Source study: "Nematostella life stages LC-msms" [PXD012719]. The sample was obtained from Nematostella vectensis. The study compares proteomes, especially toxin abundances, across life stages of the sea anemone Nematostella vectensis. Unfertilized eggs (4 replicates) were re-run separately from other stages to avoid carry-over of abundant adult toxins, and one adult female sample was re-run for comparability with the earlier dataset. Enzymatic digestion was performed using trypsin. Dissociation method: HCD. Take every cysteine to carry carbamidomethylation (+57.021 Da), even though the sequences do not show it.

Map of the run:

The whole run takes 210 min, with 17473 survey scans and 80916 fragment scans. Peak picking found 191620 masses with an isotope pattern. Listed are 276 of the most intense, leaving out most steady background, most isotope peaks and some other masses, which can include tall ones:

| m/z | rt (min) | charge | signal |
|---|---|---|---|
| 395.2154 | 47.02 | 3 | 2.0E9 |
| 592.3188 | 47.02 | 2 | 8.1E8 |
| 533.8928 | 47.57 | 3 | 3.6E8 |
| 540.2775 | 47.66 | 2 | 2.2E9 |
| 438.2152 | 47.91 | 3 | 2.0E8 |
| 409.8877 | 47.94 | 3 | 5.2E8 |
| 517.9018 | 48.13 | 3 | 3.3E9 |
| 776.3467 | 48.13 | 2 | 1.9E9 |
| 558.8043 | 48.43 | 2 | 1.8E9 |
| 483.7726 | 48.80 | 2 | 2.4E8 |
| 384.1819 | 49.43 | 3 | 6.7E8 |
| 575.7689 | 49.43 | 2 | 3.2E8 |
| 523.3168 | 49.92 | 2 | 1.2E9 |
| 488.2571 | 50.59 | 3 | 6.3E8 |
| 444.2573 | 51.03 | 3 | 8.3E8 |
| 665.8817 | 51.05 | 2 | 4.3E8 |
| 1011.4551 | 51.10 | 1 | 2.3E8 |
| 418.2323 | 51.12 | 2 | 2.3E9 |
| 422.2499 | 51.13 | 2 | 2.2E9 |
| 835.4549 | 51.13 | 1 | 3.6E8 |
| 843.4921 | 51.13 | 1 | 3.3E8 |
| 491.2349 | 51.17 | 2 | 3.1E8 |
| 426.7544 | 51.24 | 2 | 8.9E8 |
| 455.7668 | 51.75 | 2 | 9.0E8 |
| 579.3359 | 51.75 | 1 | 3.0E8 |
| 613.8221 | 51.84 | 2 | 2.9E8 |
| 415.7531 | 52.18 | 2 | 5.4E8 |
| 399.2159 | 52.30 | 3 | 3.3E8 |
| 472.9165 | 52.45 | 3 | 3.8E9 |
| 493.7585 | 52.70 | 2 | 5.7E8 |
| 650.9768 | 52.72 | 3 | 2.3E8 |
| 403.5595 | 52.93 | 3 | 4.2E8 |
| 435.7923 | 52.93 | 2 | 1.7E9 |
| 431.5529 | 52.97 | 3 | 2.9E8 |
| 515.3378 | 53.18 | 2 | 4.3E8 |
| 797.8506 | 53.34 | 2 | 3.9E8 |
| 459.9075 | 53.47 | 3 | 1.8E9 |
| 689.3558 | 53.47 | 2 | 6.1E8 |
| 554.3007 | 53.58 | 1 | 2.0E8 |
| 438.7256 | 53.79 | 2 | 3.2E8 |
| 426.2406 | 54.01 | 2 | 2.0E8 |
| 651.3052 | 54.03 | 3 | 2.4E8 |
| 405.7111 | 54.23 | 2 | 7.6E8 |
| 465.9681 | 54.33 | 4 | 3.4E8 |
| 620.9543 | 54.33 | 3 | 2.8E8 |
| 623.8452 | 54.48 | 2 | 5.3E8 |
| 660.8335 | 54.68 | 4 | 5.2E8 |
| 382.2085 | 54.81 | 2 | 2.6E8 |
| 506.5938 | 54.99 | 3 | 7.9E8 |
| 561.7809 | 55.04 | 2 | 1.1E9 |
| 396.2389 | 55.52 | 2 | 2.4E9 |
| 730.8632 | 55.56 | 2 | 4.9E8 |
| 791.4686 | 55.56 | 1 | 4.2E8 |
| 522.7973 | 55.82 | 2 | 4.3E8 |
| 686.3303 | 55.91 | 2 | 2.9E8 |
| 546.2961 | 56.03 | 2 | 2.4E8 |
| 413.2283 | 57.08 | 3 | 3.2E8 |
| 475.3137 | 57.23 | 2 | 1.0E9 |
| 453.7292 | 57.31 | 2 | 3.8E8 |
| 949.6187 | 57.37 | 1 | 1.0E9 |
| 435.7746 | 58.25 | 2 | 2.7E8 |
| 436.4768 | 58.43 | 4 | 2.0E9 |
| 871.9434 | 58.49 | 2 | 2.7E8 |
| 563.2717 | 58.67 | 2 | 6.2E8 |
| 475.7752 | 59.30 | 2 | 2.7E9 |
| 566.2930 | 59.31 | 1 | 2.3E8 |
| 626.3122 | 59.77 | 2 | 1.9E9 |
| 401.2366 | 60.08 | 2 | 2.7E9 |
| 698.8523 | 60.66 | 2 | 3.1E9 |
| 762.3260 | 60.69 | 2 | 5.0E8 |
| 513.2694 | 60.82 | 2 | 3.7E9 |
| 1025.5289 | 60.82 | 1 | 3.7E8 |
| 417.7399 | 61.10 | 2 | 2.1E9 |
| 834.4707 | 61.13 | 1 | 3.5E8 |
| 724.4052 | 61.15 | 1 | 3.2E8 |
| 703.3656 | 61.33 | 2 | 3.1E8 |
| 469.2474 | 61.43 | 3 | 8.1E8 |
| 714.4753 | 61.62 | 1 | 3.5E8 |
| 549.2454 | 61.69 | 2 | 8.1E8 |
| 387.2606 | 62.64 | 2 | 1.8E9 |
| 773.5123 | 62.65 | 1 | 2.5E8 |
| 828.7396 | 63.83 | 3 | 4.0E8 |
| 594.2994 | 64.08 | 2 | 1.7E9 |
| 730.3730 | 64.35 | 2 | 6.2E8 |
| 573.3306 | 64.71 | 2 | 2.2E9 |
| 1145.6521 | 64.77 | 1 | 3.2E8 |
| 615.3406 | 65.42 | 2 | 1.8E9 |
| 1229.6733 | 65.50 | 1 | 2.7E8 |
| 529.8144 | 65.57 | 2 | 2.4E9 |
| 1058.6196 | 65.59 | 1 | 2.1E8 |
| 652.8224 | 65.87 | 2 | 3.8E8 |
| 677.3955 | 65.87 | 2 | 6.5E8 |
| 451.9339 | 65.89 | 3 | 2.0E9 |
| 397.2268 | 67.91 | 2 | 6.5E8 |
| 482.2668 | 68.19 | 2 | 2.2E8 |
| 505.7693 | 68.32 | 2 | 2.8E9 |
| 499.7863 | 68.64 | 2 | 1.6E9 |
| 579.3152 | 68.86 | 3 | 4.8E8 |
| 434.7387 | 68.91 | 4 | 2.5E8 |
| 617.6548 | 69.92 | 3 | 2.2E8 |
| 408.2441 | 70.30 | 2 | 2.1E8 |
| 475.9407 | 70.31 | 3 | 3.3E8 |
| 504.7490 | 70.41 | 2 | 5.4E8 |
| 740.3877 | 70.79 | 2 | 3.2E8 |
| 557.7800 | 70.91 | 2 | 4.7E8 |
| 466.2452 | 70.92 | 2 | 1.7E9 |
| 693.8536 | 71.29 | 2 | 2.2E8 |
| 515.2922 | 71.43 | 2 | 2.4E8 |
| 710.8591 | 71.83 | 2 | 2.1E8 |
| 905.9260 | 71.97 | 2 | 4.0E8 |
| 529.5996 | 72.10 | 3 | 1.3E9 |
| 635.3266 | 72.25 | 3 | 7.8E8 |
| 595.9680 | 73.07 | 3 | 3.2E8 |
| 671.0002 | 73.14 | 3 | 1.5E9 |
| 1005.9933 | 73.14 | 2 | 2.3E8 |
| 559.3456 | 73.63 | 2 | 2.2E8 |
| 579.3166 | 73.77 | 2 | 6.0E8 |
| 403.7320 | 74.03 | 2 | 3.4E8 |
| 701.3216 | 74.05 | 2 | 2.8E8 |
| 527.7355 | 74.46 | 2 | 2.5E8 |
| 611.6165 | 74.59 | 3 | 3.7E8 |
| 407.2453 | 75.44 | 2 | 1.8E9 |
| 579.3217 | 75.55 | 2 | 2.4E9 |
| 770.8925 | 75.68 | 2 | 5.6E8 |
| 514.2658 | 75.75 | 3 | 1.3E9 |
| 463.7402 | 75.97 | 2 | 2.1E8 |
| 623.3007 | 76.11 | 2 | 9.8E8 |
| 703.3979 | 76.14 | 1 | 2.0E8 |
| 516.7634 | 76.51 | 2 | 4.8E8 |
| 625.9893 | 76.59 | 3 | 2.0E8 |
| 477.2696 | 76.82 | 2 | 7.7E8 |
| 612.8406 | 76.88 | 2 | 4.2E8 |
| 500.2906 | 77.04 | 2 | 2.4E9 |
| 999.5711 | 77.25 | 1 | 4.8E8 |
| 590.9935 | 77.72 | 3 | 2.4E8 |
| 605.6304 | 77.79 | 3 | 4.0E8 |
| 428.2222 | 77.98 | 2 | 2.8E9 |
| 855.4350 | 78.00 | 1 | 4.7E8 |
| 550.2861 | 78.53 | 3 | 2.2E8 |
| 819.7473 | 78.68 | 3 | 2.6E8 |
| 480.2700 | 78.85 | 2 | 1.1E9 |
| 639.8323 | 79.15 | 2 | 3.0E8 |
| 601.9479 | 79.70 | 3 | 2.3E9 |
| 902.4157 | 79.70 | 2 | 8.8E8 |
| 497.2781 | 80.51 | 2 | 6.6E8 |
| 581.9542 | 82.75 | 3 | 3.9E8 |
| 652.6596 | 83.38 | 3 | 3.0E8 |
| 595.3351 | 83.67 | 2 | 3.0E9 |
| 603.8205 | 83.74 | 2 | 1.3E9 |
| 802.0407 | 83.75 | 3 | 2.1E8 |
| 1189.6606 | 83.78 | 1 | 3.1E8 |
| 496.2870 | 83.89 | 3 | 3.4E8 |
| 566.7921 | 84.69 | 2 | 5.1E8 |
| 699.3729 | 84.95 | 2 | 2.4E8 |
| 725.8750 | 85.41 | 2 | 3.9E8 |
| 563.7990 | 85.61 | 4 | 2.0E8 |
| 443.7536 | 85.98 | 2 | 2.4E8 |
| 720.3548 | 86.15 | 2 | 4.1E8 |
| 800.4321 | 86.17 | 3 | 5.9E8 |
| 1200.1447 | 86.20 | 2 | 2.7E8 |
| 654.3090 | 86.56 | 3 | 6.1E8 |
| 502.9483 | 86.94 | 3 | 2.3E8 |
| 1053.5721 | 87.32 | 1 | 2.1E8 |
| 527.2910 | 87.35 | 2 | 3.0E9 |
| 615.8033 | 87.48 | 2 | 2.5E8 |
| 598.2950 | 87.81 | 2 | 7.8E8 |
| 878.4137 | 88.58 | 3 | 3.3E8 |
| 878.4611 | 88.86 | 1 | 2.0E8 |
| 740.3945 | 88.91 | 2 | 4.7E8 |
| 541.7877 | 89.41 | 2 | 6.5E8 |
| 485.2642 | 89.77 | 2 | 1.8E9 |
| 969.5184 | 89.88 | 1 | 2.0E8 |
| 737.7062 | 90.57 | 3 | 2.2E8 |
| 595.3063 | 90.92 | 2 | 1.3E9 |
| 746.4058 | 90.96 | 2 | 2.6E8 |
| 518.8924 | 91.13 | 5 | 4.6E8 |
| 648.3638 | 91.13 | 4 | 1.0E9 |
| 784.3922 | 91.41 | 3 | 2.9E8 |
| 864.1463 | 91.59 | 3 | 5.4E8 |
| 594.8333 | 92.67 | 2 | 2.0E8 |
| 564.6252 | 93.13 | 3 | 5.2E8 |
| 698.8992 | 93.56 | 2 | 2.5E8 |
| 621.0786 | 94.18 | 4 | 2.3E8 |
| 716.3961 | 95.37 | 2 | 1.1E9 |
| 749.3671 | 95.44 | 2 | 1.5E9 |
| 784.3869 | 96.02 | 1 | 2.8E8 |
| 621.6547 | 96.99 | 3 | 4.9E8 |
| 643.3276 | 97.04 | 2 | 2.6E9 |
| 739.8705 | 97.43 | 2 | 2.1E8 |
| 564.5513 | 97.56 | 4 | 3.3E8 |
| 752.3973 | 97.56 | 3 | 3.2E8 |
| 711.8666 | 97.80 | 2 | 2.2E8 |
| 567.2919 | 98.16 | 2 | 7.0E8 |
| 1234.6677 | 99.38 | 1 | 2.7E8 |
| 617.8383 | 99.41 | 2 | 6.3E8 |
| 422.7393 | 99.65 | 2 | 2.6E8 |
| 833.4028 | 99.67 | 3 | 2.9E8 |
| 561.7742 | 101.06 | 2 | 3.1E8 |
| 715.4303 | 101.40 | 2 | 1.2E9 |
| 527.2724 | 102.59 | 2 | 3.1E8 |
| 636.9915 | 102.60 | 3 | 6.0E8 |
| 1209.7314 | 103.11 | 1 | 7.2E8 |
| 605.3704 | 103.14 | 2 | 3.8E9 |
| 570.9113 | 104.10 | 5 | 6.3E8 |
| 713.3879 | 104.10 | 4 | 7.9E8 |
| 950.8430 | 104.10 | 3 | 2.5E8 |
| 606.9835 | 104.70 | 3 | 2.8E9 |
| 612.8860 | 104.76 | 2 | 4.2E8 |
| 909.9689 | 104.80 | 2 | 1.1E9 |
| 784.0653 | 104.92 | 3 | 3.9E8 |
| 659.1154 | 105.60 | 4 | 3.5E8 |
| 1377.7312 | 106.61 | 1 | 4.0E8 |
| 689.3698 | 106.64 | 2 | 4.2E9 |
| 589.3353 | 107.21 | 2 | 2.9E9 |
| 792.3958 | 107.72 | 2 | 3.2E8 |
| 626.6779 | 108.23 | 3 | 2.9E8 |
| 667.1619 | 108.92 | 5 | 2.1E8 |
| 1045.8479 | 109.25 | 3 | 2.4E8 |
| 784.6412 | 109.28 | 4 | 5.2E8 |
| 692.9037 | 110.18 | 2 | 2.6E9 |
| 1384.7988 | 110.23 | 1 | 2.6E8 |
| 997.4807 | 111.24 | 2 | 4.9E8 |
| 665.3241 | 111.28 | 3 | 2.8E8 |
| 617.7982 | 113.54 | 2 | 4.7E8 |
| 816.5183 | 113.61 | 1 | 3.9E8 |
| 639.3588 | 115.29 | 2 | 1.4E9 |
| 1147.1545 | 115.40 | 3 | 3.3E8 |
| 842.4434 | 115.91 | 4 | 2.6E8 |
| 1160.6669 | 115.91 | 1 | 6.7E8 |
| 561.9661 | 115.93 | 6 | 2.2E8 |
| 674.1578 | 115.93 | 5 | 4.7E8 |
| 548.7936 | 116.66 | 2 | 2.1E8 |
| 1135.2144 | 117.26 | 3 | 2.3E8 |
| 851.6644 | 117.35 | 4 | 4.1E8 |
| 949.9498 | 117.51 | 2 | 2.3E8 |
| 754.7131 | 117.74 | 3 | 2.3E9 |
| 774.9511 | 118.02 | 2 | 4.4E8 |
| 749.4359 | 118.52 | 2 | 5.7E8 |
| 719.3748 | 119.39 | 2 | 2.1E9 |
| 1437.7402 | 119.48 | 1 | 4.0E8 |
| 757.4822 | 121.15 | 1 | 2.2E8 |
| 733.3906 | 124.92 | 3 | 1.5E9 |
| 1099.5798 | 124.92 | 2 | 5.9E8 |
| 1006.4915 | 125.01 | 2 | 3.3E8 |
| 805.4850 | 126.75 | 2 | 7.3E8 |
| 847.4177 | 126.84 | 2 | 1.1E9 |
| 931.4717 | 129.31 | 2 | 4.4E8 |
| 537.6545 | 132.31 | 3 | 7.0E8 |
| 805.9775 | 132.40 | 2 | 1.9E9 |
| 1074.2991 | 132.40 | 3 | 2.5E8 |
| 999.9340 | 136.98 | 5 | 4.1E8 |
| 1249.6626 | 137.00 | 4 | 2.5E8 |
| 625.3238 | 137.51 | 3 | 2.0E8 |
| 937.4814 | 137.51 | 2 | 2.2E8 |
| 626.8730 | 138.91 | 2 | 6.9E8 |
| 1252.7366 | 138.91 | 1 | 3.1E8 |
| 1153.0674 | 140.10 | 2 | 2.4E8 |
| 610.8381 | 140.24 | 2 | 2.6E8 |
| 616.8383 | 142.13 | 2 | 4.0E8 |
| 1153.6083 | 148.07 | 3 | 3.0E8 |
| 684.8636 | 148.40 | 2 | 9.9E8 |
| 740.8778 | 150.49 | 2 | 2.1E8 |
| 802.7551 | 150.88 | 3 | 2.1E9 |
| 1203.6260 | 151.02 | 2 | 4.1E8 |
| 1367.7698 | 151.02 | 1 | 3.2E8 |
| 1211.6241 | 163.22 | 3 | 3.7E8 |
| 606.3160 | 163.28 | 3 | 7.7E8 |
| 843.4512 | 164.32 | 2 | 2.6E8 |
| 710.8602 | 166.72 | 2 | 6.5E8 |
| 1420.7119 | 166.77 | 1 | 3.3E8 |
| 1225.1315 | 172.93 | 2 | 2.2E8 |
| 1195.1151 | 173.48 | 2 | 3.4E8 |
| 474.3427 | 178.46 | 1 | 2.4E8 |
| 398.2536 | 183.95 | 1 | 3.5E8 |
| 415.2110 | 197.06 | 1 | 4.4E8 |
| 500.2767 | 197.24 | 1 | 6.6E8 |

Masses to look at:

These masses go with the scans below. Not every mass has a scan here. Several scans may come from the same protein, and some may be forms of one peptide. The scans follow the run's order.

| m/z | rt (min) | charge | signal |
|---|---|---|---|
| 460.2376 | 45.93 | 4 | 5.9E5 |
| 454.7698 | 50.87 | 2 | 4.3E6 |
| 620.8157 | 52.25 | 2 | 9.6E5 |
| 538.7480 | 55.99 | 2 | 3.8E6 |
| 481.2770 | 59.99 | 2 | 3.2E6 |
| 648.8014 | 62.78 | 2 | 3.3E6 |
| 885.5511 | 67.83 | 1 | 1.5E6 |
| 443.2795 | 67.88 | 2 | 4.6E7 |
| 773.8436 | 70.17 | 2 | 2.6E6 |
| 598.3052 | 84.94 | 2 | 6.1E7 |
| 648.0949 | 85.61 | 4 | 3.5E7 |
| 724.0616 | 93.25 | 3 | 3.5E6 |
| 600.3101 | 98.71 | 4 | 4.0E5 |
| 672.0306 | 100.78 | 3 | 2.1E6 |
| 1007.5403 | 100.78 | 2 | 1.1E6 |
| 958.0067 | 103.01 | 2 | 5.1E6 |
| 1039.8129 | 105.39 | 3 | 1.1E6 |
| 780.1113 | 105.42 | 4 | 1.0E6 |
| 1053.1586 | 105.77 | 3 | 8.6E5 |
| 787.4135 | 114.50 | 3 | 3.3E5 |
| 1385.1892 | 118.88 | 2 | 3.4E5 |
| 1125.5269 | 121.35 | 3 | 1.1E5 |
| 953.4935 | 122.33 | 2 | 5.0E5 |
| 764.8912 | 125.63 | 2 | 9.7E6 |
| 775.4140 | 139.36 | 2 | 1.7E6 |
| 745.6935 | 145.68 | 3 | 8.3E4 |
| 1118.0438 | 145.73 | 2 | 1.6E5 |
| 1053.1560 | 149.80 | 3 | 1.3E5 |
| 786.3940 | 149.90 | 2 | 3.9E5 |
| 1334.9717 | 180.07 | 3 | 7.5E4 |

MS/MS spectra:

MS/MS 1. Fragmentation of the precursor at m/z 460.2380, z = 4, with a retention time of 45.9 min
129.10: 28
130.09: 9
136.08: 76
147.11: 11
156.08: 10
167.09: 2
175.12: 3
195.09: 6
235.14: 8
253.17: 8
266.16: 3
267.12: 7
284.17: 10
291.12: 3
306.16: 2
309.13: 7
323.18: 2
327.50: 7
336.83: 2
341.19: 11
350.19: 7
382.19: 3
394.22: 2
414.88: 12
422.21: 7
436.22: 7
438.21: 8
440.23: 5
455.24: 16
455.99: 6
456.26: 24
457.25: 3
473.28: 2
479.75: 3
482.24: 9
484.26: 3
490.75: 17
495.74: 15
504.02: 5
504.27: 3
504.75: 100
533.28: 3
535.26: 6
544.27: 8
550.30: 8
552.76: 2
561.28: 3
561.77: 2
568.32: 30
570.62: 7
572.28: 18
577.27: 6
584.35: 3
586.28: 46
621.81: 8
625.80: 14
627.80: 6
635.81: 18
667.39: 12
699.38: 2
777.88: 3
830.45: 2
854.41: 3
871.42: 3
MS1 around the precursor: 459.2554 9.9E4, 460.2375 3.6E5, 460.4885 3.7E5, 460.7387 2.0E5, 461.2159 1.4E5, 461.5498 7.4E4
Fragment ions:
y1-H2O	129.10
y1-NH3	130.09
Y immonium	136.08
y1	147.11
int GH-CO	167.09
int GH	195.09
b2-NH3	253.17
y2-H2O	266.16
y2	284.17
int NGH	309.13
y3-H2O	323.18
b9+++	336.83
y3	341.19
b6++	350.19
int LNGH	422.21
b8++	436.22
y4-NH3	438.21
y4	455.24
prec-NH3++++	455.99
b4	456.26
y8++	484.26
b9-H2O++	495.74
b9++	504.75
y10-H2O++	561.28
y10-NH3++	561.77
y5	568.32
b10-H2O++	577.27
b5	584.35
b10++	586.28
b11++	635.81
y6	667.39
b6	699.38
b14++	777.88
y7	830.45
b8	871.42
Possible identities:
1. LRADKDGDHYVLNGHK [0.99]

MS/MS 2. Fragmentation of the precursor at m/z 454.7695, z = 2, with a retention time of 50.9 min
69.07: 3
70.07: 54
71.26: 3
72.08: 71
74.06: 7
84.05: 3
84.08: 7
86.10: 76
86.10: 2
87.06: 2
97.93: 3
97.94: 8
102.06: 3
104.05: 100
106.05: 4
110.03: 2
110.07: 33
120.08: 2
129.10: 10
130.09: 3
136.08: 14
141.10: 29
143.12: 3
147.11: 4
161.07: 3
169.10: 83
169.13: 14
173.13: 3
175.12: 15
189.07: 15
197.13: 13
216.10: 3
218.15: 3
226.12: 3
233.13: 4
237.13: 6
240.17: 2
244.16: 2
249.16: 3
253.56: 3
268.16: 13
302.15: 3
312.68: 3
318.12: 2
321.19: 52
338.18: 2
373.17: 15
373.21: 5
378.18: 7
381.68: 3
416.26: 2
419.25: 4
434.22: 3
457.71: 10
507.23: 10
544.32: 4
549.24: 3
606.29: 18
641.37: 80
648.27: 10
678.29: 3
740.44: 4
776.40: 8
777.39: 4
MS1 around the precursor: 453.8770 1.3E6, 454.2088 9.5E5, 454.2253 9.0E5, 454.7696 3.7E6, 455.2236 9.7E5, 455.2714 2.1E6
Fragment ions:
P immonium	70.07
V immonium	72.08
Q-NH3 immonium	84.05
L/I immonium	86.10
a2	141.10
b2	169.10
int PV-CO	169.13
y1	175.12
int PV	197.13
int PQ	226.12
a3	240.17
b3	268.16
y5-NH3++	312.68
y5++	321.19
y3	416.26
y7++	419.25
y4	544.32
y5	641.37
y6	740.44
Possible identities:
1. APVPQIQR [0.99]

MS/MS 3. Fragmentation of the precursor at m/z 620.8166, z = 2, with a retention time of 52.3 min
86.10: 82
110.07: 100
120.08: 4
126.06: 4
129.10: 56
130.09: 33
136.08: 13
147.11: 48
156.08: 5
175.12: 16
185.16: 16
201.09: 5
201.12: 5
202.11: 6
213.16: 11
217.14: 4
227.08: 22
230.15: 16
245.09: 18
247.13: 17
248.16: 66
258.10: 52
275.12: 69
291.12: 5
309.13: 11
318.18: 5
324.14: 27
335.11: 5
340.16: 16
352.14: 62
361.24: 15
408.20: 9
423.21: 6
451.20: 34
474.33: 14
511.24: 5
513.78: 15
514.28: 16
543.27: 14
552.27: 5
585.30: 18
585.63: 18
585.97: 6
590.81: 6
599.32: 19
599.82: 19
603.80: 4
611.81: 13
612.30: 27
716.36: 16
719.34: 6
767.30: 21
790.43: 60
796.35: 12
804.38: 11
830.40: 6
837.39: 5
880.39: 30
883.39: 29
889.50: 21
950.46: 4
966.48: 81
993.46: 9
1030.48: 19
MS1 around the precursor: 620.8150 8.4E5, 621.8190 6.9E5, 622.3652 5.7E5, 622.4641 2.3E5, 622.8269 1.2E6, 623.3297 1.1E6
Fragment ions:
L/I immonium	86.10
H immonium	110.07
y1-H2O	129.10
y1-NH3	130.09
y1	147.11
y2-H2O	230.15
y2	248.16
a3	324.14
b3-NH3	335.11
b3	352.14
y3	361.24
int NHVG	408.20
a4	423.21
b4	451.20
y4	474.33
y10++	513.78
y10++ isotope	514.28
prec-H2O++	611.81
prec-NH3++	612.30
b8	767.30
y8	790.43
b9	880.39
y9	889.50
Possible identities:
1. [Carbamyl]-GNHVGGSDIITK [0.80]

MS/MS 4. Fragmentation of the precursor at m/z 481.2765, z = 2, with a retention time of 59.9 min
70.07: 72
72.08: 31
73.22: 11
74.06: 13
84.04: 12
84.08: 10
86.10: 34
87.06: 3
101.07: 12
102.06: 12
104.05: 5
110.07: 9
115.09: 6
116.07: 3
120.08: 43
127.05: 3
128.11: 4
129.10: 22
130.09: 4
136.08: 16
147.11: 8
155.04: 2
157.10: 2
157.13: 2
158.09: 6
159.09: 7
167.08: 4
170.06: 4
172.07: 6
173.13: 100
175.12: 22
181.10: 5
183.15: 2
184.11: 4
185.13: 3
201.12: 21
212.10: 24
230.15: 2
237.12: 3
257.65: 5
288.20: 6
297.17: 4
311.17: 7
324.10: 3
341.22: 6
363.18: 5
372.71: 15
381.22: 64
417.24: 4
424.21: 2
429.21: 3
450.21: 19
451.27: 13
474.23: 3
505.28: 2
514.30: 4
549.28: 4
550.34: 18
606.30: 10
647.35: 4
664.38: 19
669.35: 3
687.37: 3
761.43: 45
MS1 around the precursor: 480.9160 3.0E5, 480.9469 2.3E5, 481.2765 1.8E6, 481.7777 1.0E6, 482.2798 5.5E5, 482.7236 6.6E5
Fragment ions:
P immonium	70.07
V immonium	72.08
a1	74.06
L/I immonium	86.10
N immonium	87.06
Y immonium	136.08
y1-NH3	158.09
a2	173.13
y1	175.12
int PN-CO	184.11
b2	201.12
int PN	212.10
y2	288.20
int VPN	311.17
y6-NH3++	372.71
y6++	381.22
y3	451.27
int PNVY	474.23
y4	550.34
y5-NH3	647.35
y5	664.38
y6	761.43
Possible identities:
1. TVPNVYIR [0.99]

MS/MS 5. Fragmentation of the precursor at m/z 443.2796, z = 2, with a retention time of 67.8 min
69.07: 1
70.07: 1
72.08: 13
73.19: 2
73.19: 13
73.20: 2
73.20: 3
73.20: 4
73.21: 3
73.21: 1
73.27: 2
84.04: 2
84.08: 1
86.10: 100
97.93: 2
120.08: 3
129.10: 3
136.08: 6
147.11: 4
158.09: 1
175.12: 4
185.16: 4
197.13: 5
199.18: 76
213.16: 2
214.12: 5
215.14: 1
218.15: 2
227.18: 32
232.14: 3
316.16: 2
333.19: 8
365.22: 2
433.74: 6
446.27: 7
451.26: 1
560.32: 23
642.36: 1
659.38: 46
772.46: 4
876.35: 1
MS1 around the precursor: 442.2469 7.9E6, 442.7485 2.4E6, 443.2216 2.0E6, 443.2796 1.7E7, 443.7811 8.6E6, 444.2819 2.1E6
Fragment ions:
V immonium	72.08
L/I immonium	86.10
y1-NH3	158.09
y1	175.12
int IV-CO	185.16
int LT-H2O	197.13
a2	199.18
int IV	213.16
int VN	214.12
int LT	215.14
b2	227.18
y2	232.14
y3-NH3	316.16
y3	333.19
y4	446.27
y5	560.32
y6-NH3	642.36
y6	659.38
y7	772.46
Possible identities:
1. IIVNLTGR [0.99]

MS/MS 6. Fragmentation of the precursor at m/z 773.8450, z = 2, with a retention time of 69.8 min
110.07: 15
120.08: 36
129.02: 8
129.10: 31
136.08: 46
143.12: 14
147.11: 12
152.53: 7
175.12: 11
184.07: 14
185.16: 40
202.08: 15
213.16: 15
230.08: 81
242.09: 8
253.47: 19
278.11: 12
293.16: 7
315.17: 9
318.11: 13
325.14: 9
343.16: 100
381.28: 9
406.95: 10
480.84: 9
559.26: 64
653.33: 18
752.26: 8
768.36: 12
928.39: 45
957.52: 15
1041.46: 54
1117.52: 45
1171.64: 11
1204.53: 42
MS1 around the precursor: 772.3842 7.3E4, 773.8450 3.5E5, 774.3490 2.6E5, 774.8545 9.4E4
Fragment ions:
y1-H2O	129.10
Y immonium	136.08
y1	147.11
a2	202.08
b2	230.08
a3	315.17
b3	343.16
y6	653.33
y7	768.36
y8	928.39
y9	1041.46
y10	1204.53
Possible identities:
1. NDLYLCDSGAQYK [0.99]

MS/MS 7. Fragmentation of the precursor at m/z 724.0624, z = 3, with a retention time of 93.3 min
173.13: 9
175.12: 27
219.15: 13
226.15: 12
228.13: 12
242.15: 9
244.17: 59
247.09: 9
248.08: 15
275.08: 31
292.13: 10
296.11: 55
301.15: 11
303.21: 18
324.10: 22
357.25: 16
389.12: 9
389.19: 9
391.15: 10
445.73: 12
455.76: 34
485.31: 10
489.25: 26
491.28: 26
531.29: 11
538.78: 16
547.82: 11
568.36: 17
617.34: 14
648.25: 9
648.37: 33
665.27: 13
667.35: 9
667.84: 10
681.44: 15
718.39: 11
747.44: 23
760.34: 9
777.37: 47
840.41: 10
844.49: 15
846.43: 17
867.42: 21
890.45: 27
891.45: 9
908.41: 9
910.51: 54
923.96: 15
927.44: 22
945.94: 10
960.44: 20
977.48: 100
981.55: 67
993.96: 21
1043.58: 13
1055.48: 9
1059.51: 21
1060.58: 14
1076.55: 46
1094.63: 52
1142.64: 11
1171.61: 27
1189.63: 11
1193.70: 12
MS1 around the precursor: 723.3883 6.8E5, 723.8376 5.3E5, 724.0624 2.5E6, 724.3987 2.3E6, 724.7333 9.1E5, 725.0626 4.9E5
Fragment ions:
y1	175.12
int LN	228.13
int CN-CO	247.09
int CN	275.08
y2	303.21
y6++	389.19
y7++	445.73
b8++	455.76
y8++	489.25
b9++	491.28
y9++	538.78
b10++	547.82
b5	568.36
y5	617.34
b6	681.44
prec-NH3+++	718.39
y6-NH3	760.34
y6	777.37
y7	890.45
b8	910.51
y8	977.48
b9	981.55
y9	1076.55
b10	1094.63
y10	1189.63
b11	1193.70
Possible identities:
1. VRVNVLNDALVSICNAEKR [0.99]

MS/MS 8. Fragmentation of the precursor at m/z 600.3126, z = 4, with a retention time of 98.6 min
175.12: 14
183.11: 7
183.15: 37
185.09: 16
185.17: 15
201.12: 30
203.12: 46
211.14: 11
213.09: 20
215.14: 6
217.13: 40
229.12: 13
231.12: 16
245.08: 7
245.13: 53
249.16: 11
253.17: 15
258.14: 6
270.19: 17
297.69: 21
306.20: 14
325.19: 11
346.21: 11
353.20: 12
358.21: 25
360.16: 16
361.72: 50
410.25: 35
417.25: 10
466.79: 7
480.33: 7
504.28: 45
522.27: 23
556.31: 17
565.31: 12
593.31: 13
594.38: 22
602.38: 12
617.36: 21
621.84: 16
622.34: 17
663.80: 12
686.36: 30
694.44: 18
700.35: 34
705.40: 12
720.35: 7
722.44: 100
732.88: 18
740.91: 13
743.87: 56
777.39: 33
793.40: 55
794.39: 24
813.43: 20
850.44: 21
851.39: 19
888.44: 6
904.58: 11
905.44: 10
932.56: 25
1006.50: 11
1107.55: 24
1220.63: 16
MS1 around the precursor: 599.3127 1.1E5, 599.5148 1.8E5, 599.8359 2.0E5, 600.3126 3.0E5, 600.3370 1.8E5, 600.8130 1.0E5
Fragment ions:
y1	175.12
b2	258.14
y9++	556.31
y10++	621.84
y10++ isotope	622.34
y11++	686.36
b6	700.35
y12++	743.87
y13++	793.40
b7	813.43
Possible identities:
1. KEDVDLIVDEMEIQRPLAER [0.90]

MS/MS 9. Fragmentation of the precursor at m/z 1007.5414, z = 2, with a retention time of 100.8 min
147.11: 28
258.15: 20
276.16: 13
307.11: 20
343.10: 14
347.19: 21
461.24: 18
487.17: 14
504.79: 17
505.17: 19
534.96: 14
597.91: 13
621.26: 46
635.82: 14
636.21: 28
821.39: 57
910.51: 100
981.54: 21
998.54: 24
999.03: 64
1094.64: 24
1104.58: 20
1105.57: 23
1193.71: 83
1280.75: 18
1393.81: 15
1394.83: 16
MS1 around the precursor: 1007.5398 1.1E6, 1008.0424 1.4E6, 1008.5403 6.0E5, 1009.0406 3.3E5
Relative to scan 7, this peptide measures about 156.10 Da lighter. Recurring here: scan 7's b8, b9, b10 and b11. Moved by the same mass: that scan's y2 to 147.11 (y1 here), y5 to 461.24 (y4 here), y8 to 821.39 (y7 here).
Fragment ions:
y1	147.11
y2-H2O	258.15
y2	276.16
y3	347.19
y4	461.24
y7	821.39
b8	910.51
b9	981.54
prec-H2O++	998.54
prec-NH3++	999.03
b10	1094.64
y10	1104.58
y10 isotope	1105.57
b11	1193.71
b12	1280.75
b13	1393.81
Possible identities:
1. VRVNVLNDALVSICNAEK [0.99]

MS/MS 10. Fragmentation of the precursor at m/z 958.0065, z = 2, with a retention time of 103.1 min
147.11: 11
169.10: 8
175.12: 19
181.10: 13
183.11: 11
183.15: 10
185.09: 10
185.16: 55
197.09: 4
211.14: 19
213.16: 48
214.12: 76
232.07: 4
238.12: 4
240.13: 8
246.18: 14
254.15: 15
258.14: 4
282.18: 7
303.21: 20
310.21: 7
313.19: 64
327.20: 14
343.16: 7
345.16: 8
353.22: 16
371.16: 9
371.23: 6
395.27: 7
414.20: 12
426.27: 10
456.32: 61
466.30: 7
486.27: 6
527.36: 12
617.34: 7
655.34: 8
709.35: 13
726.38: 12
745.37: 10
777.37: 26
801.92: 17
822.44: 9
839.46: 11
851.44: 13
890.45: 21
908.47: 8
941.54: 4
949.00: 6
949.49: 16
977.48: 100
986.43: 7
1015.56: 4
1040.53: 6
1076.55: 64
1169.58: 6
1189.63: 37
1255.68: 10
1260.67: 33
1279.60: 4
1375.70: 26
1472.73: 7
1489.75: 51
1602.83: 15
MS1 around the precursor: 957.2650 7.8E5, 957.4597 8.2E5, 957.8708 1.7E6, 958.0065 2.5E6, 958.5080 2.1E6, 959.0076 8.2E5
Against scan 7, this peptide measures about 255.17 Da lighter. Recurring here: that scan's y1, y2, y5, y6, y7, y8, y9 and y10. Shifted by that mass: scan 7's b5 to 313.19 (b3 here), b6 to 426.27 (b4 here), b8 to 655.34 (b6 here), b9 to 726.38 (b7 here), b10 to 839.46 (b8 here).
Fragment ions:
y1	175.12
int VL-CO	185.16
b2-NH3	197.09
int VL	213.16
b2	214.12
int EK-H2O	240.13
int EK	258.14
y2	303.21
b3	313.19
int NVL	327.20
int LND	343.16
int ALVS	371.23
int LNDA	414.20
b4	426.27
y4-NH3	486.27
y5	617.34
b6	655.34
b7-NH3	709.35
b7	726.38
y13++	745.37
y6	777.37
y14++	801.92
b8-NH3	822.44
b8	839.46
y15++	851.44
y7	890.45
y16++	908.47
prec-H2O++	949.00
prec-NH3++	949.49
y8	977.48
y9	1076.55
y10	1189.63
y11	1260.67
y12	1375.70
y13	1489.75
y14	1602.83
Possible identities:
1. VNVLNDALVSICNAEKR [0.99]

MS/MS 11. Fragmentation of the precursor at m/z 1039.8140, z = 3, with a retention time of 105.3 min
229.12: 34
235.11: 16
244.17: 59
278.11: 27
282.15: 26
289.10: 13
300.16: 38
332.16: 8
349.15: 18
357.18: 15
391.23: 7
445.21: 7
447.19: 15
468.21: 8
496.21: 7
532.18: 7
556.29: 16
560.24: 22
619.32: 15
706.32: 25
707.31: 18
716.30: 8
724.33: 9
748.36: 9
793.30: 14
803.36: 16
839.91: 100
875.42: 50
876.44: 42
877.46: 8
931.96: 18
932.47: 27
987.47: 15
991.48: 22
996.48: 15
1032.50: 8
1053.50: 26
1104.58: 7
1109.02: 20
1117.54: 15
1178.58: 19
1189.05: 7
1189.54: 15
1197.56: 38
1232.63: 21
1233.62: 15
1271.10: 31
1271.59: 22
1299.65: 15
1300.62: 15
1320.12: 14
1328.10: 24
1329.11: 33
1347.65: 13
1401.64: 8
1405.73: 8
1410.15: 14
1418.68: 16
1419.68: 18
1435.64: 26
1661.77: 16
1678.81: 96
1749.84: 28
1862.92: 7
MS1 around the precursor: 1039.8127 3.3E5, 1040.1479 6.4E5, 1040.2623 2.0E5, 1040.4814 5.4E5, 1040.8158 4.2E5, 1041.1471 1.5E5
Fragment ions:
b2	229.12
int AY	235.11
y2	244.17
int YN	278.11
b3-H2O	282.15
int CQ	289.10
b3	300.16
int APY	332.16
int AYN	349.15
int NEL	357.18
y3	391.23
b4-H2O	445.21
int PYAD	447.19
b5-NH3	560.24
y5	619.32
b6-H2O	706.32
b6-NH3	707.31
b6	724.33
y6	748.36
y14++	839.91
y15++	875.42
y7	876.44
y16++	931.96
y16++ isotope	932.47
y17-H2O++	987.47
y8	991.48
y17++	996.48
y18++	1053.50
y9	1104.58
y19-NH3++	1109.02
y19++	1117.54
y20-NH3++	1189.05
y20++	1197.56
y10	1232.63
y21++	1271.10
y22++	1328.10
y11	1347.65
y12-NH3	1401.64
y12	1418.68
y12 isotope	1419.68
y14-NH3	1661.77
y14	1678.81
y15	1749.84
y16	1862.92
Possible identities:
1. EVAYNFCQNELAPYADQIDKENNFPK [0.99]

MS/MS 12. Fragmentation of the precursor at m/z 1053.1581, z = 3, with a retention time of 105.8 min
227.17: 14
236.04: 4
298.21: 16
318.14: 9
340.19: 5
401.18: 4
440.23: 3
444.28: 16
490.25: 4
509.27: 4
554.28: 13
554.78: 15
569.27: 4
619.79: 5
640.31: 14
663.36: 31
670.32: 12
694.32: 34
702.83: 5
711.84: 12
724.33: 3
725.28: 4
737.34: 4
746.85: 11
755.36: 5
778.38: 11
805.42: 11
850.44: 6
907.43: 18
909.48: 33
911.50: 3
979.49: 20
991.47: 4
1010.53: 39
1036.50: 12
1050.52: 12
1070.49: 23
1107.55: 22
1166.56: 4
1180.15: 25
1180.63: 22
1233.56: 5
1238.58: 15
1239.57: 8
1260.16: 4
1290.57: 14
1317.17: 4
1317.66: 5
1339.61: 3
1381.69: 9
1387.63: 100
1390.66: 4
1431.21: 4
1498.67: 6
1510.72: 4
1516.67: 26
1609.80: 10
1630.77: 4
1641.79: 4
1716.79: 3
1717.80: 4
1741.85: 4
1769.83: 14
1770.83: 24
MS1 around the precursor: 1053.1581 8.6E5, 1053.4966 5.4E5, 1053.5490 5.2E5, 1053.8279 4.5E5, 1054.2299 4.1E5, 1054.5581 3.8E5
Fragment ions:
int PGY	318.14
int PLE	340.19
b4	440.23
b9++	490.25
b11++	554.28
b11++ isotope	554.78
b5	569.27
b12++	619.79
b6	640.31
y6	663.36
b13++	670.32
y12++	694.32
b14-H2O++	711.84
int PGYYED	725.28
b15-H2O++	755.36
y7	778.38
b8	850.44
y8	907.43
b9	979.49
b10	1050.52
y9	1070.49
b11	1107.55
y10	1233.56
b12	1238.58
y11	1290.57
b13	1339.61
y12	1387.63
y13-H2O	1498.67
y13	1516.67
y15	1716.79
y15 isotope	1717.80
a17	1741.85
b17	1769.83
b17 isotope	1770.83
Possible identities:
1. ARPDEAPLEAGMTTSIEPGYYEDGNFGIR as its M+1 isotope [0.99]

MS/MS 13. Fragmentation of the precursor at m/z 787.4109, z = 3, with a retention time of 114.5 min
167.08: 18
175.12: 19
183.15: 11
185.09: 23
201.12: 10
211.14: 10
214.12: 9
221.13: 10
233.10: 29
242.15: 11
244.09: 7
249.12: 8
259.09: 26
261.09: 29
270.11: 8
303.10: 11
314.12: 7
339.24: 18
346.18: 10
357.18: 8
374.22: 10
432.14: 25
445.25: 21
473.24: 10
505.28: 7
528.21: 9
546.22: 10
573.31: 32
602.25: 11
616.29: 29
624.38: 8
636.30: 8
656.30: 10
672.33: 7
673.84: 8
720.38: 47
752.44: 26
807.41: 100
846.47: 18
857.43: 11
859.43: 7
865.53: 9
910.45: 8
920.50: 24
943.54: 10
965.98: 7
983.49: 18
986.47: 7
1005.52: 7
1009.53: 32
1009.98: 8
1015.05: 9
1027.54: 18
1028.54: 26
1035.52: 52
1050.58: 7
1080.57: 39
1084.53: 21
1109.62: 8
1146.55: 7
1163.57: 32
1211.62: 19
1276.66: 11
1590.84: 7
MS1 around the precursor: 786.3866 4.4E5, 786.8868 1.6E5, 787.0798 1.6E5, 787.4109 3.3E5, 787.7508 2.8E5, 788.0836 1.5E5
Fragment ions: nothing assigned
Possible identities: not identified

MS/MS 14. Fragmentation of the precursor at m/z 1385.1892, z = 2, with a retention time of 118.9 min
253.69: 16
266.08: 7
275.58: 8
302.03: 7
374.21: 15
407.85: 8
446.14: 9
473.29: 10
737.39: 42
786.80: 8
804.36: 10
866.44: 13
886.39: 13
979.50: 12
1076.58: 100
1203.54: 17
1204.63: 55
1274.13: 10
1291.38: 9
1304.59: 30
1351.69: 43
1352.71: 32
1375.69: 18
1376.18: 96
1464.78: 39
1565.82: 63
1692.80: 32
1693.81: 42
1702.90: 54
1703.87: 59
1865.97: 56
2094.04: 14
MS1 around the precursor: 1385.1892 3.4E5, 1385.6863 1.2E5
Fragment ions:
y3	374.21
y4	473.29
y6	737.39
b7	804.36
y7	866.44
b8-NH3	886.39
y9	1076.58
b10	1203.54
y10	1204.63
y21-NH3++	1274.13
b11	1304.59
y11	1351.69
prec-H2O++	1375.69
prec-NH3++	1376.18
y12	1464.78
y13	1565.82
b14	1692.80
b14 isotope	1693.81
y14	1702.90
y15	1865.97
y17	2094.04
Possible identities:
1. FGQENVEVYHTLFQPLEYTVAQR as its M+1 isotope [0.99]

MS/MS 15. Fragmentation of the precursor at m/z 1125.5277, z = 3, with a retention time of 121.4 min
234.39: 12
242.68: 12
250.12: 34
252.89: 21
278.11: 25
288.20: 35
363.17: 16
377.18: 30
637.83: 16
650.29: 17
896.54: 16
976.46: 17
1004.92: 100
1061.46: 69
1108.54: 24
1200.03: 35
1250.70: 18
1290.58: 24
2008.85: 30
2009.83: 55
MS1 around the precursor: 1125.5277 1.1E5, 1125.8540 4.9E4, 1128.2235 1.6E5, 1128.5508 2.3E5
Fragment ions:
a2	250.12
b2	278.11
y2	288.20
int QAY	363.17
b3	377.18
y5	650.29
y17++	1004.92
y18++	1061.46
y22-NH3++	1290.58
y17	2008.85
Possible identities:
1. NYVSEAIQAYIIPSCDAHQSEYLASCDLR as its M+1 isotope [0.90]

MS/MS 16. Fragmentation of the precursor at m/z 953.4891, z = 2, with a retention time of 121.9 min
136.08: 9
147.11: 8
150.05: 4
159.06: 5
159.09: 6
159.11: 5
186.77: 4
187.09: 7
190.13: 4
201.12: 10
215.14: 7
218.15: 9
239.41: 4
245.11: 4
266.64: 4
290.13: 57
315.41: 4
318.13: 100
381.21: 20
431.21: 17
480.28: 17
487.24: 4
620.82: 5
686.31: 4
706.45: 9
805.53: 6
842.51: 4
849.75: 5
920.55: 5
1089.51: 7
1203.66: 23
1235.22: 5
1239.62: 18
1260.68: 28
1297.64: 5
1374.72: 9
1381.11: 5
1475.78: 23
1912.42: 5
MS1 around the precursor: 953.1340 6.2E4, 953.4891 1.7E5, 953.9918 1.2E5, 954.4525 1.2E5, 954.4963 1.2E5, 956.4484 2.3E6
Fragment ions:
Y immonium	136.08
y1	147.11
W immonium	159.09
y2-NH3	201.12
int IT	215.14
y2	218.15
a2	290.13
b2	318.13
y3	381.21
b3	431.21
y4	480.28
y6	706.45
y7	805.53
y8	920.55
y11	1203.66
y12	1260.68
y13	1374.72
y14	1475.78
Possible identities:
1. MWITNGPDADVLIVYAK [0.99]

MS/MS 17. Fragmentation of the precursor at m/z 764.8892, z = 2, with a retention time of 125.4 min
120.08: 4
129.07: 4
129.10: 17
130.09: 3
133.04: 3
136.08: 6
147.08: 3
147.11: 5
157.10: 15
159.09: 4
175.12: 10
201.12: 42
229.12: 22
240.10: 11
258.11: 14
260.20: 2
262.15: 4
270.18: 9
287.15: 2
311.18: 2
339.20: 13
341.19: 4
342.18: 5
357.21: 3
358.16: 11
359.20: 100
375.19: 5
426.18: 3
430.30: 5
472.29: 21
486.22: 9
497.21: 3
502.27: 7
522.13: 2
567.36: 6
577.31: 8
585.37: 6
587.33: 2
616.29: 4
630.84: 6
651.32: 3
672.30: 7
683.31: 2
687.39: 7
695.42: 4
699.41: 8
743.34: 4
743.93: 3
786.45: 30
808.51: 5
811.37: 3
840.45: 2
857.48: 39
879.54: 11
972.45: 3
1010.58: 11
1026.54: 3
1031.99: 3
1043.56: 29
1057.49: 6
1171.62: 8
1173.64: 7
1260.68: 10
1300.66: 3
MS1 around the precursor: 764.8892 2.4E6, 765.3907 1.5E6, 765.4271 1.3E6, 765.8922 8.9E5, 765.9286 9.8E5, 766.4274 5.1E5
Fragment ions:
W immonium	159.09
y1	175.12
a2	201.12
b2	229.12
int EQ-H2O	240.10
int EQ	258.11
y2	262.15
y3-H2O	341.19
y3-NH3	342.18
b3	358.16
y3	359.20
y4	472.29
b4	486.22
y5-H2O	567.36
y10-H2O++	577.31
y5	585.37
b5	672.30
y6	699.41
b6	743.34
y7	786.45
y8	857.48
y9-NH3	1026.54
y9	1043.56
b9	1057.49
y10	1171.62
y11	1300.66
Possible identities:
1. DIEQWASNLLPSR [0.99]

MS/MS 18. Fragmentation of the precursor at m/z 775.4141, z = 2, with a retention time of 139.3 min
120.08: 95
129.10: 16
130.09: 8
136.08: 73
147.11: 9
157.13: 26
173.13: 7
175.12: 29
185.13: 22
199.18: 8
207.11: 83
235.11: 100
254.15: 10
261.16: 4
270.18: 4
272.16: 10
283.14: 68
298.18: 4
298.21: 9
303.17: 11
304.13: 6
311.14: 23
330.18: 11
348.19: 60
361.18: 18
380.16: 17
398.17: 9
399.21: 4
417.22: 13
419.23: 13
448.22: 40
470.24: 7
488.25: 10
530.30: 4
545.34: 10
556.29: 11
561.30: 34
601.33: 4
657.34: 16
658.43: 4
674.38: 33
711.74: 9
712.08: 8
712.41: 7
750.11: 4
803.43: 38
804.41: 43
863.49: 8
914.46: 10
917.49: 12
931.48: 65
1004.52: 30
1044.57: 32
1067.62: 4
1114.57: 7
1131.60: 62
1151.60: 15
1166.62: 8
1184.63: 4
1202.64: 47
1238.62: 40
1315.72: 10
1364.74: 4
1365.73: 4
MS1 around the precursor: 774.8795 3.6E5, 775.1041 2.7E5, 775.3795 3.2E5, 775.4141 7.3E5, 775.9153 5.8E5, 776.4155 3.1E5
Fragment ions:
F immonium	120.08
int LA-CO	157.13
y1	175.12
int LA	185.13
a2	207.11
b2	235.11
int LAS-H2O	254.15
int FL	261.16
int LAS	272.16
b3-H2O	330.18
b3	348.19
y3	361.18
b4	419.23
y4	448.22
b5-H2O	488.25
y5	561.30
b6-H2O	601.33
y6	674.38
y7	803.43
y8-NH3	914.46
y8	931.48
y9	1044.57
y10-NH3	1114.57
y10	1131.60
y11-H2O	1184.63
y11	1202.64
y12	1315.72
Possible identities:
1. SFLASLQEIISGER [0.75]

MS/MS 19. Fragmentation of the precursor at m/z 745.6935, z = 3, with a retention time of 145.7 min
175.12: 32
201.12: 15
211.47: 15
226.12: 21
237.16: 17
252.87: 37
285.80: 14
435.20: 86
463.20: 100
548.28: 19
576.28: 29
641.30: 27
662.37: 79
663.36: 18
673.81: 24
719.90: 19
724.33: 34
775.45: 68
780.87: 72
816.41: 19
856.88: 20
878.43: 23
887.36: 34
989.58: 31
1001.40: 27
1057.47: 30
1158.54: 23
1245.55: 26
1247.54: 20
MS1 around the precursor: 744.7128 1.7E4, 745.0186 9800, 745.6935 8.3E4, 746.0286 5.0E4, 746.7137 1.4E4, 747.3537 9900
Fragment ions:
y1	175.12
a4	435.20
b4	463.20
a5	548.28
b5	576.28
y5	641.30
y12++	673.81
y13++	724.33
y14++	780.87
y16-NH3++	878.43
y7	887.36
y9	1057.47
y10	1158.54
y11	1245.55
Possible identities:
1. [Gln->pyro-Glu]-QFGFLVLTTSTGIMDHEEAR [0.99]

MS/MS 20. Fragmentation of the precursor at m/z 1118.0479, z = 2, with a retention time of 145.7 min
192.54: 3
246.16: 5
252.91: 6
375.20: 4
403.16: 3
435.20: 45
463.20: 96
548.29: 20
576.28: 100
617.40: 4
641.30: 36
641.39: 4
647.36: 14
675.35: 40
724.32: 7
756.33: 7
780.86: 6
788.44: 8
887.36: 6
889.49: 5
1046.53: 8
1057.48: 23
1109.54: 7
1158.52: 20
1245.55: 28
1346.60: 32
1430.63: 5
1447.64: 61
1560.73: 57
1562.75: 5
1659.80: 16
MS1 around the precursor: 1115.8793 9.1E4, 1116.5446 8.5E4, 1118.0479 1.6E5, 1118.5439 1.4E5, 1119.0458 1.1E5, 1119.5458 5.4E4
Same neutral mass as scan 19, in a different charge state and at about the same time. Recurring here: that scan's b5, y5, y7, y9, y10, y11, y13++ and y14++.
Fragment ions:
y2	246.16
y3	375.20
a4	435.20
b4	463.20
a5	548.29
b5	576.28
y5	641.30
a6	647.36
b6	675.35
y13++	724.32
y6	756.33
y14++	780.86
b7	788.44
y7	887.36
b8	889.49
y9	1057.48
y10	1158.52
y11	1245.55
y12	1346.60
y13-NH3	1430.63
y13	1447.64
y14	1560.73
y15	1659.80
Possible identities:
1. [Gln->pyro-Glu]-QFGFLVLTTSTGIMDHEEAR [0.90]

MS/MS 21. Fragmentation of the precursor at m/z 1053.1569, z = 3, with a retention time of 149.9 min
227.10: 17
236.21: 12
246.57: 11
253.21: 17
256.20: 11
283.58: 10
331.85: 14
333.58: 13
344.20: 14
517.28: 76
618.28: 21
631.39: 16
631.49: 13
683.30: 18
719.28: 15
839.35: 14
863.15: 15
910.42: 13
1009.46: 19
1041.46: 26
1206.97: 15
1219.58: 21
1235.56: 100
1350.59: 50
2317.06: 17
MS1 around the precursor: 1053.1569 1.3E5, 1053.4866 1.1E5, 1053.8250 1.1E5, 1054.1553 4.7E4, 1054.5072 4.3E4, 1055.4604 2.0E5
Fragment ions:
int PE	227.10
int PVF	344.20
y5	517.28
y11++	618.28
int PNEQVD	683.30
int PEFTED	719.28
b8	910.42
y9	1009.46
b9	1041.46
b11-H2O	1219.58
y11	1235.56
y12	1350.59
Possible identities:
1. LNPNEQVDMPVFFYIDPEFTEDPAMAK [0.60]

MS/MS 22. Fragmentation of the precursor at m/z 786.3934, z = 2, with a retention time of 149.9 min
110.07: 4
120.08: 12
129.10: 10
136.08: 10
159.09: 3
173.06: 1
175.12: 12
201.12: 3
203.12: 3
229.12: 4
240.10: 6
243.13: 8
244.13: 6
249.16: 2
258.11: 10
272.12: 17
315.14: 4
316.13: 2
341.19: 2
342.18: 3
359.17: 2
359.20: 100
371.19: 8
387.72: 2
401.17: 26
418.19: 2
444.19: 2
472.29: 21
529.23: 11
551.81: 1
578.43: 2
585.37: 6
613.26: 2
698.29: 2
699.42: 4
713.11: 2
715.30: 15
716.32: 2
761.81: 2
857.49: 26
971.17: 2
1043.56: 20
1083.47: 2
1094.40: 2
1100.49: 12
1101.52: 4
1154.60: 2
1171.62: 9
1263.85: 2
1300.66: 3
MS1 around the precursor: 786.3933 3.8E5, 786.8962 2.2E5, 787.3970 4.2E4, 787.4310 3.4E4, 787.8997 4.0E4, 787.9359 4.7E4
Relative to scan 17, the neutral mass is about 43.01 Da heavier. Shared peaks include scan 17's y3, y4, y5, y6, y8, y9, y10 and y11. Shifted by that mass: scan 17's b2 to 272.12, b3 to 401.17, b4 to 529.23, b5 to 715.30, b9 to 1100.49.
Fragment ions:
W immonium	159.09
y1	175.12
int EQ-H2O	240.10
int IE	243.13
a2	244.13
int EQ	258.11
b2	272.12
y3-H2O	341.19
y3-NH3	342.18
y3	359.20
int IEQ	371.19
b3	401.17
int EQW	444.19
y4	472.29
b4	529.23
y5	585.37
b5-NH3	698.29
y6	699.42
b5	715.30
y8	857.49
y9	1043.56
b9-NH3	1083.47
b9	1100.49
y10-NH3	1154.60
y10	1171.62
y11	1300.66
Possible identities:
1. [Carbamyl]-DIEQWASNLLPSR [0.85]

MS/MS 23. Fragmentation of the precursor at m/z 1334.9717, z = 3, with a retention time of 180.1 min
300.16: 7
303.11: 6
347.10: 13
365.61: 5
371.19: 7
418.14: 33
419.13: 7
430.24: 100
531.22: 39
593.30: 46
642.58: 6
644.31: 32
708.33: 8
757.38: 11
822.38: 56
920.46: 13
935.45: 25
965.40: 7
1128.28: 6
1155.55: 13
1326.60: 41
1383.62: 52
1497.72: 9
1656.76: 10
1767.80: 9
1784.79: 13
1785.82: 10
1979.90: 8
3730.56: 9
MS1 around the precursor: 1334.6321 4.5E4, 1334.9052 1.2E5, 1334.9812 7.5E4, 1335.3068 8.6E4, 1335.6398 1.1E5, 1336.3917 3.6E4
Fragment ions:
int ALD	300.16
int CAA	303.11
b3	347.10
int ALDA	371.19
b4	418.14
y4	430.24
b5	531.22
y5	593.30
b6	644.31
y6	708.33
b7	757.38
y7	822.38
b8	920.46
y8	935.45
y10	1155.55
y12	1326.60
y13	1383.62
y15	1656.76
y16-NH3	1767.80
y16	1784.79
Possible identities:
1. DCAAIILYTAENATQVALDAIQCLGGNGYINDYPTGR as its M+1 isotope [0.80]
2. DCAAIILYTAEN[Deamidated]ATQVALDAIQCLGGNGYINDYPTGR [0.05]

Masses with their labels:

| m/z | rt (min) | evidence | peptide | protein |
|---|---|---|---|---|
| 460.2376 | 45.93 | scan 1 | LRADKDGDHYVLNGHK | Isovaleryl-CoA dehydrogenase, mitochondrial (A7SWC2) |
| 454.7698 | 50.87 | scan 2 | APVPQIQR | thioredoxin-disulfide reductase (NADPH) (A7SDH7) |
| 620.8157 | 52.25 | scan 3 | [Carbamyl]-GNHVGGSDIITK (uncertain) | thioredoxin-disulfide reductase (NADPH) (A7SDH7), if the peptide is right |
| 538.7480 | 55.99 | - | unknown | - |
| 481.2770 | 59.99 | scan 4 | TVPNVYIR | thioredoxin-disulfide reductase (NADPH) (A7SDH7) |
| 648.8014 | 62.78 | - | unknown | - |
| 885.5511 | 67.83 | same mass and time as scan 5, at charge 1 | IIVNLTGR | 40S ribosomal protein S15a (A7RJV0) |
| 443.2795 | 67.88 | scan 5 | IIVNLTGR | 40S ribosomal protein S15a (A7RJV0) |
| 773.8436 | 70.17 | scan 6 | NDLYLCDSGAQYK | Xaa-Pro aminopeptidase 1 (A7SQ75) |
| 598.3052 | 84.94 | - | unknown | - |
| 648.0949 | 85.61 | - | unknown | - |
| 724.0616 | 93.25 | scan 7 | VRVNVLNDALVSICNAEKR | 40S ribosomal protein S15a (A7RJV0) |
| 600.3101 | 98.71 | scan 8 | KEDVDLIVDEMEIQRPLAER | Nascent polypeptide-associated complex subunit alpha-like UBA domain-containing protein (A7RQK2) |
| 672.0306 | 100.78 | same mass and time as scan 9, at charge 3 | VRVNVLNDALVSICNAEK | 40S ribosomal protein S15a (A7RJV0) |
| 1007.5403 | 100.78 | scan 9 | VRVNVLNDALVSICNAEK | 40S ribosomal protein S15a (A7RJV0) |
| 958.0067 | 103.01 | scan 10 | VNVLNDALVSICNAEKR | 40S ribosomal protein S15a (A7RJV0) |
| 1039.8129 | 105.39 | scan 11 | EVAYNFCQNELAPYADQIDKENNFPK | Isovaleryl-CoA dehydrogenase, mitochondrial (A7SWC2) |
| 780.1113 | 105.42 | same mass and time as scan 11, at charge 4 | EVAYNFCQNELAPYADQIDKENNFPK | Isovaleryl-CoA dehydrogenase, mitochondrial (A7SWC2) |
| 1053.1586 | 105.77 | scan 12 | ARPDEAPLEAGMTTSIEPGYYEDGNFGIR as its M+1 isotope | Xaa-Pro aminopeptidase 1 (A7SQ75) |
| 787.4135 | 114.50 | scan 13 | unknown | - |
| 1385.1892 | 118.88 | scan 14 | FGQENVEVYHTLFQPLEYTVAQR as its M+1 isotope | thioredoxin-disulfide reductase (NADPH) (A7SDH7) |
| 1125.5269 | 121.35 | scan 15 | NYVSEAIQAYIIPSCDAHQSEYLASCDLR as its M+1 isotope | Xaa-Pro aminopeptidase 1 (A7SQ75) |
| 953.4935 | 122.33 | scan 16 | MWITNGPDADVLIVYAK | Isovaleryl-CoA dehydrogenase, mitochondrial (A7SWC2) |
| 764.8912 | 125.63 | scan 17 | DIEQWASNLLPSR | 40S ribosomal protein S15a (A7RJV0) |
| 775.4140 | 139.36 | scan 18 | SFLASLQEIISGER (uncertain) | - |
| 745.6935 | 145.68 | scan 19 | [Gln->pyro-Glu]-QFGFLVLTTSTGIMDHEEAR | 40S ribosomal protein S15a (A7RJV0) |
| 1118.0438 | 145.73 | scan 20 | [Gln->pyro-Glu]-QFGFLVLTTSTGIMDHEEAR | 40S ribosomal protein S15a (A7RJV0) |
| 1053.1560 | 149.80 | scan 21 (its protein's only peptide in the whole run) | LNPNEQVDMPVFFYIDPEFTEDPAMAK (uncertain) | Cytochrome c oxidase assembly protein COX11, mitochondrial (A7SHH1), if the peptide is right (rests on one peptide) |
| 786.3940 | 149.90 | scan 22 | [Carbamyl]-DIEQWASNLLPSR | 40S ribosomal protein S15a (A7RJV0) |
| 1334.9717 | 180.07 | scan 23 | DCAAIILYTAENATQVALDAIQCLGGNGYINDYPTGR as its M+1 isotope (uncertain) | Isovaleryl-CoA dehydrogenase, mitochondrial (A7SWC2) |

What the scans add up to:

- Scans 1, 11, 16 and 23: 4 peptides of Isovaleryl-CoA dehydrogenase, mitochondrial (NEMVEDRAFT_v1g194219, A7SWC2). These scans cover residues 50-75, 177-209 and 355-391 of its 422 residues.
- Scans 2, 4 and 14: 3 peptides of thioredoxin-disulfide reductase (NADPH) (NEMVEDRAFT_v1g188544, A7SDH7). These scans cover residues 2-9, 71-78 and 490-512 of its 593 residues. Scan 3 may belong here too.
- Scans 5, 7, 9, 10, 17, 19, 20 and 22: 6 peptides of 40S ribosomal protein S15a (NEMVEDRAFT_v1g159589, A7RJV0). These scans cover residues 2-20, 61-68 and 85-117 of its 130 residues.
- Scans 6, 12 and 15: 3 peptides of Xaa-Pro aminopeptidase 1 (NEMVEDRAFT_v1g173120, A7SQ75). These scans cover residues 20-48, 435-447 and 534-562 of its 656 residues.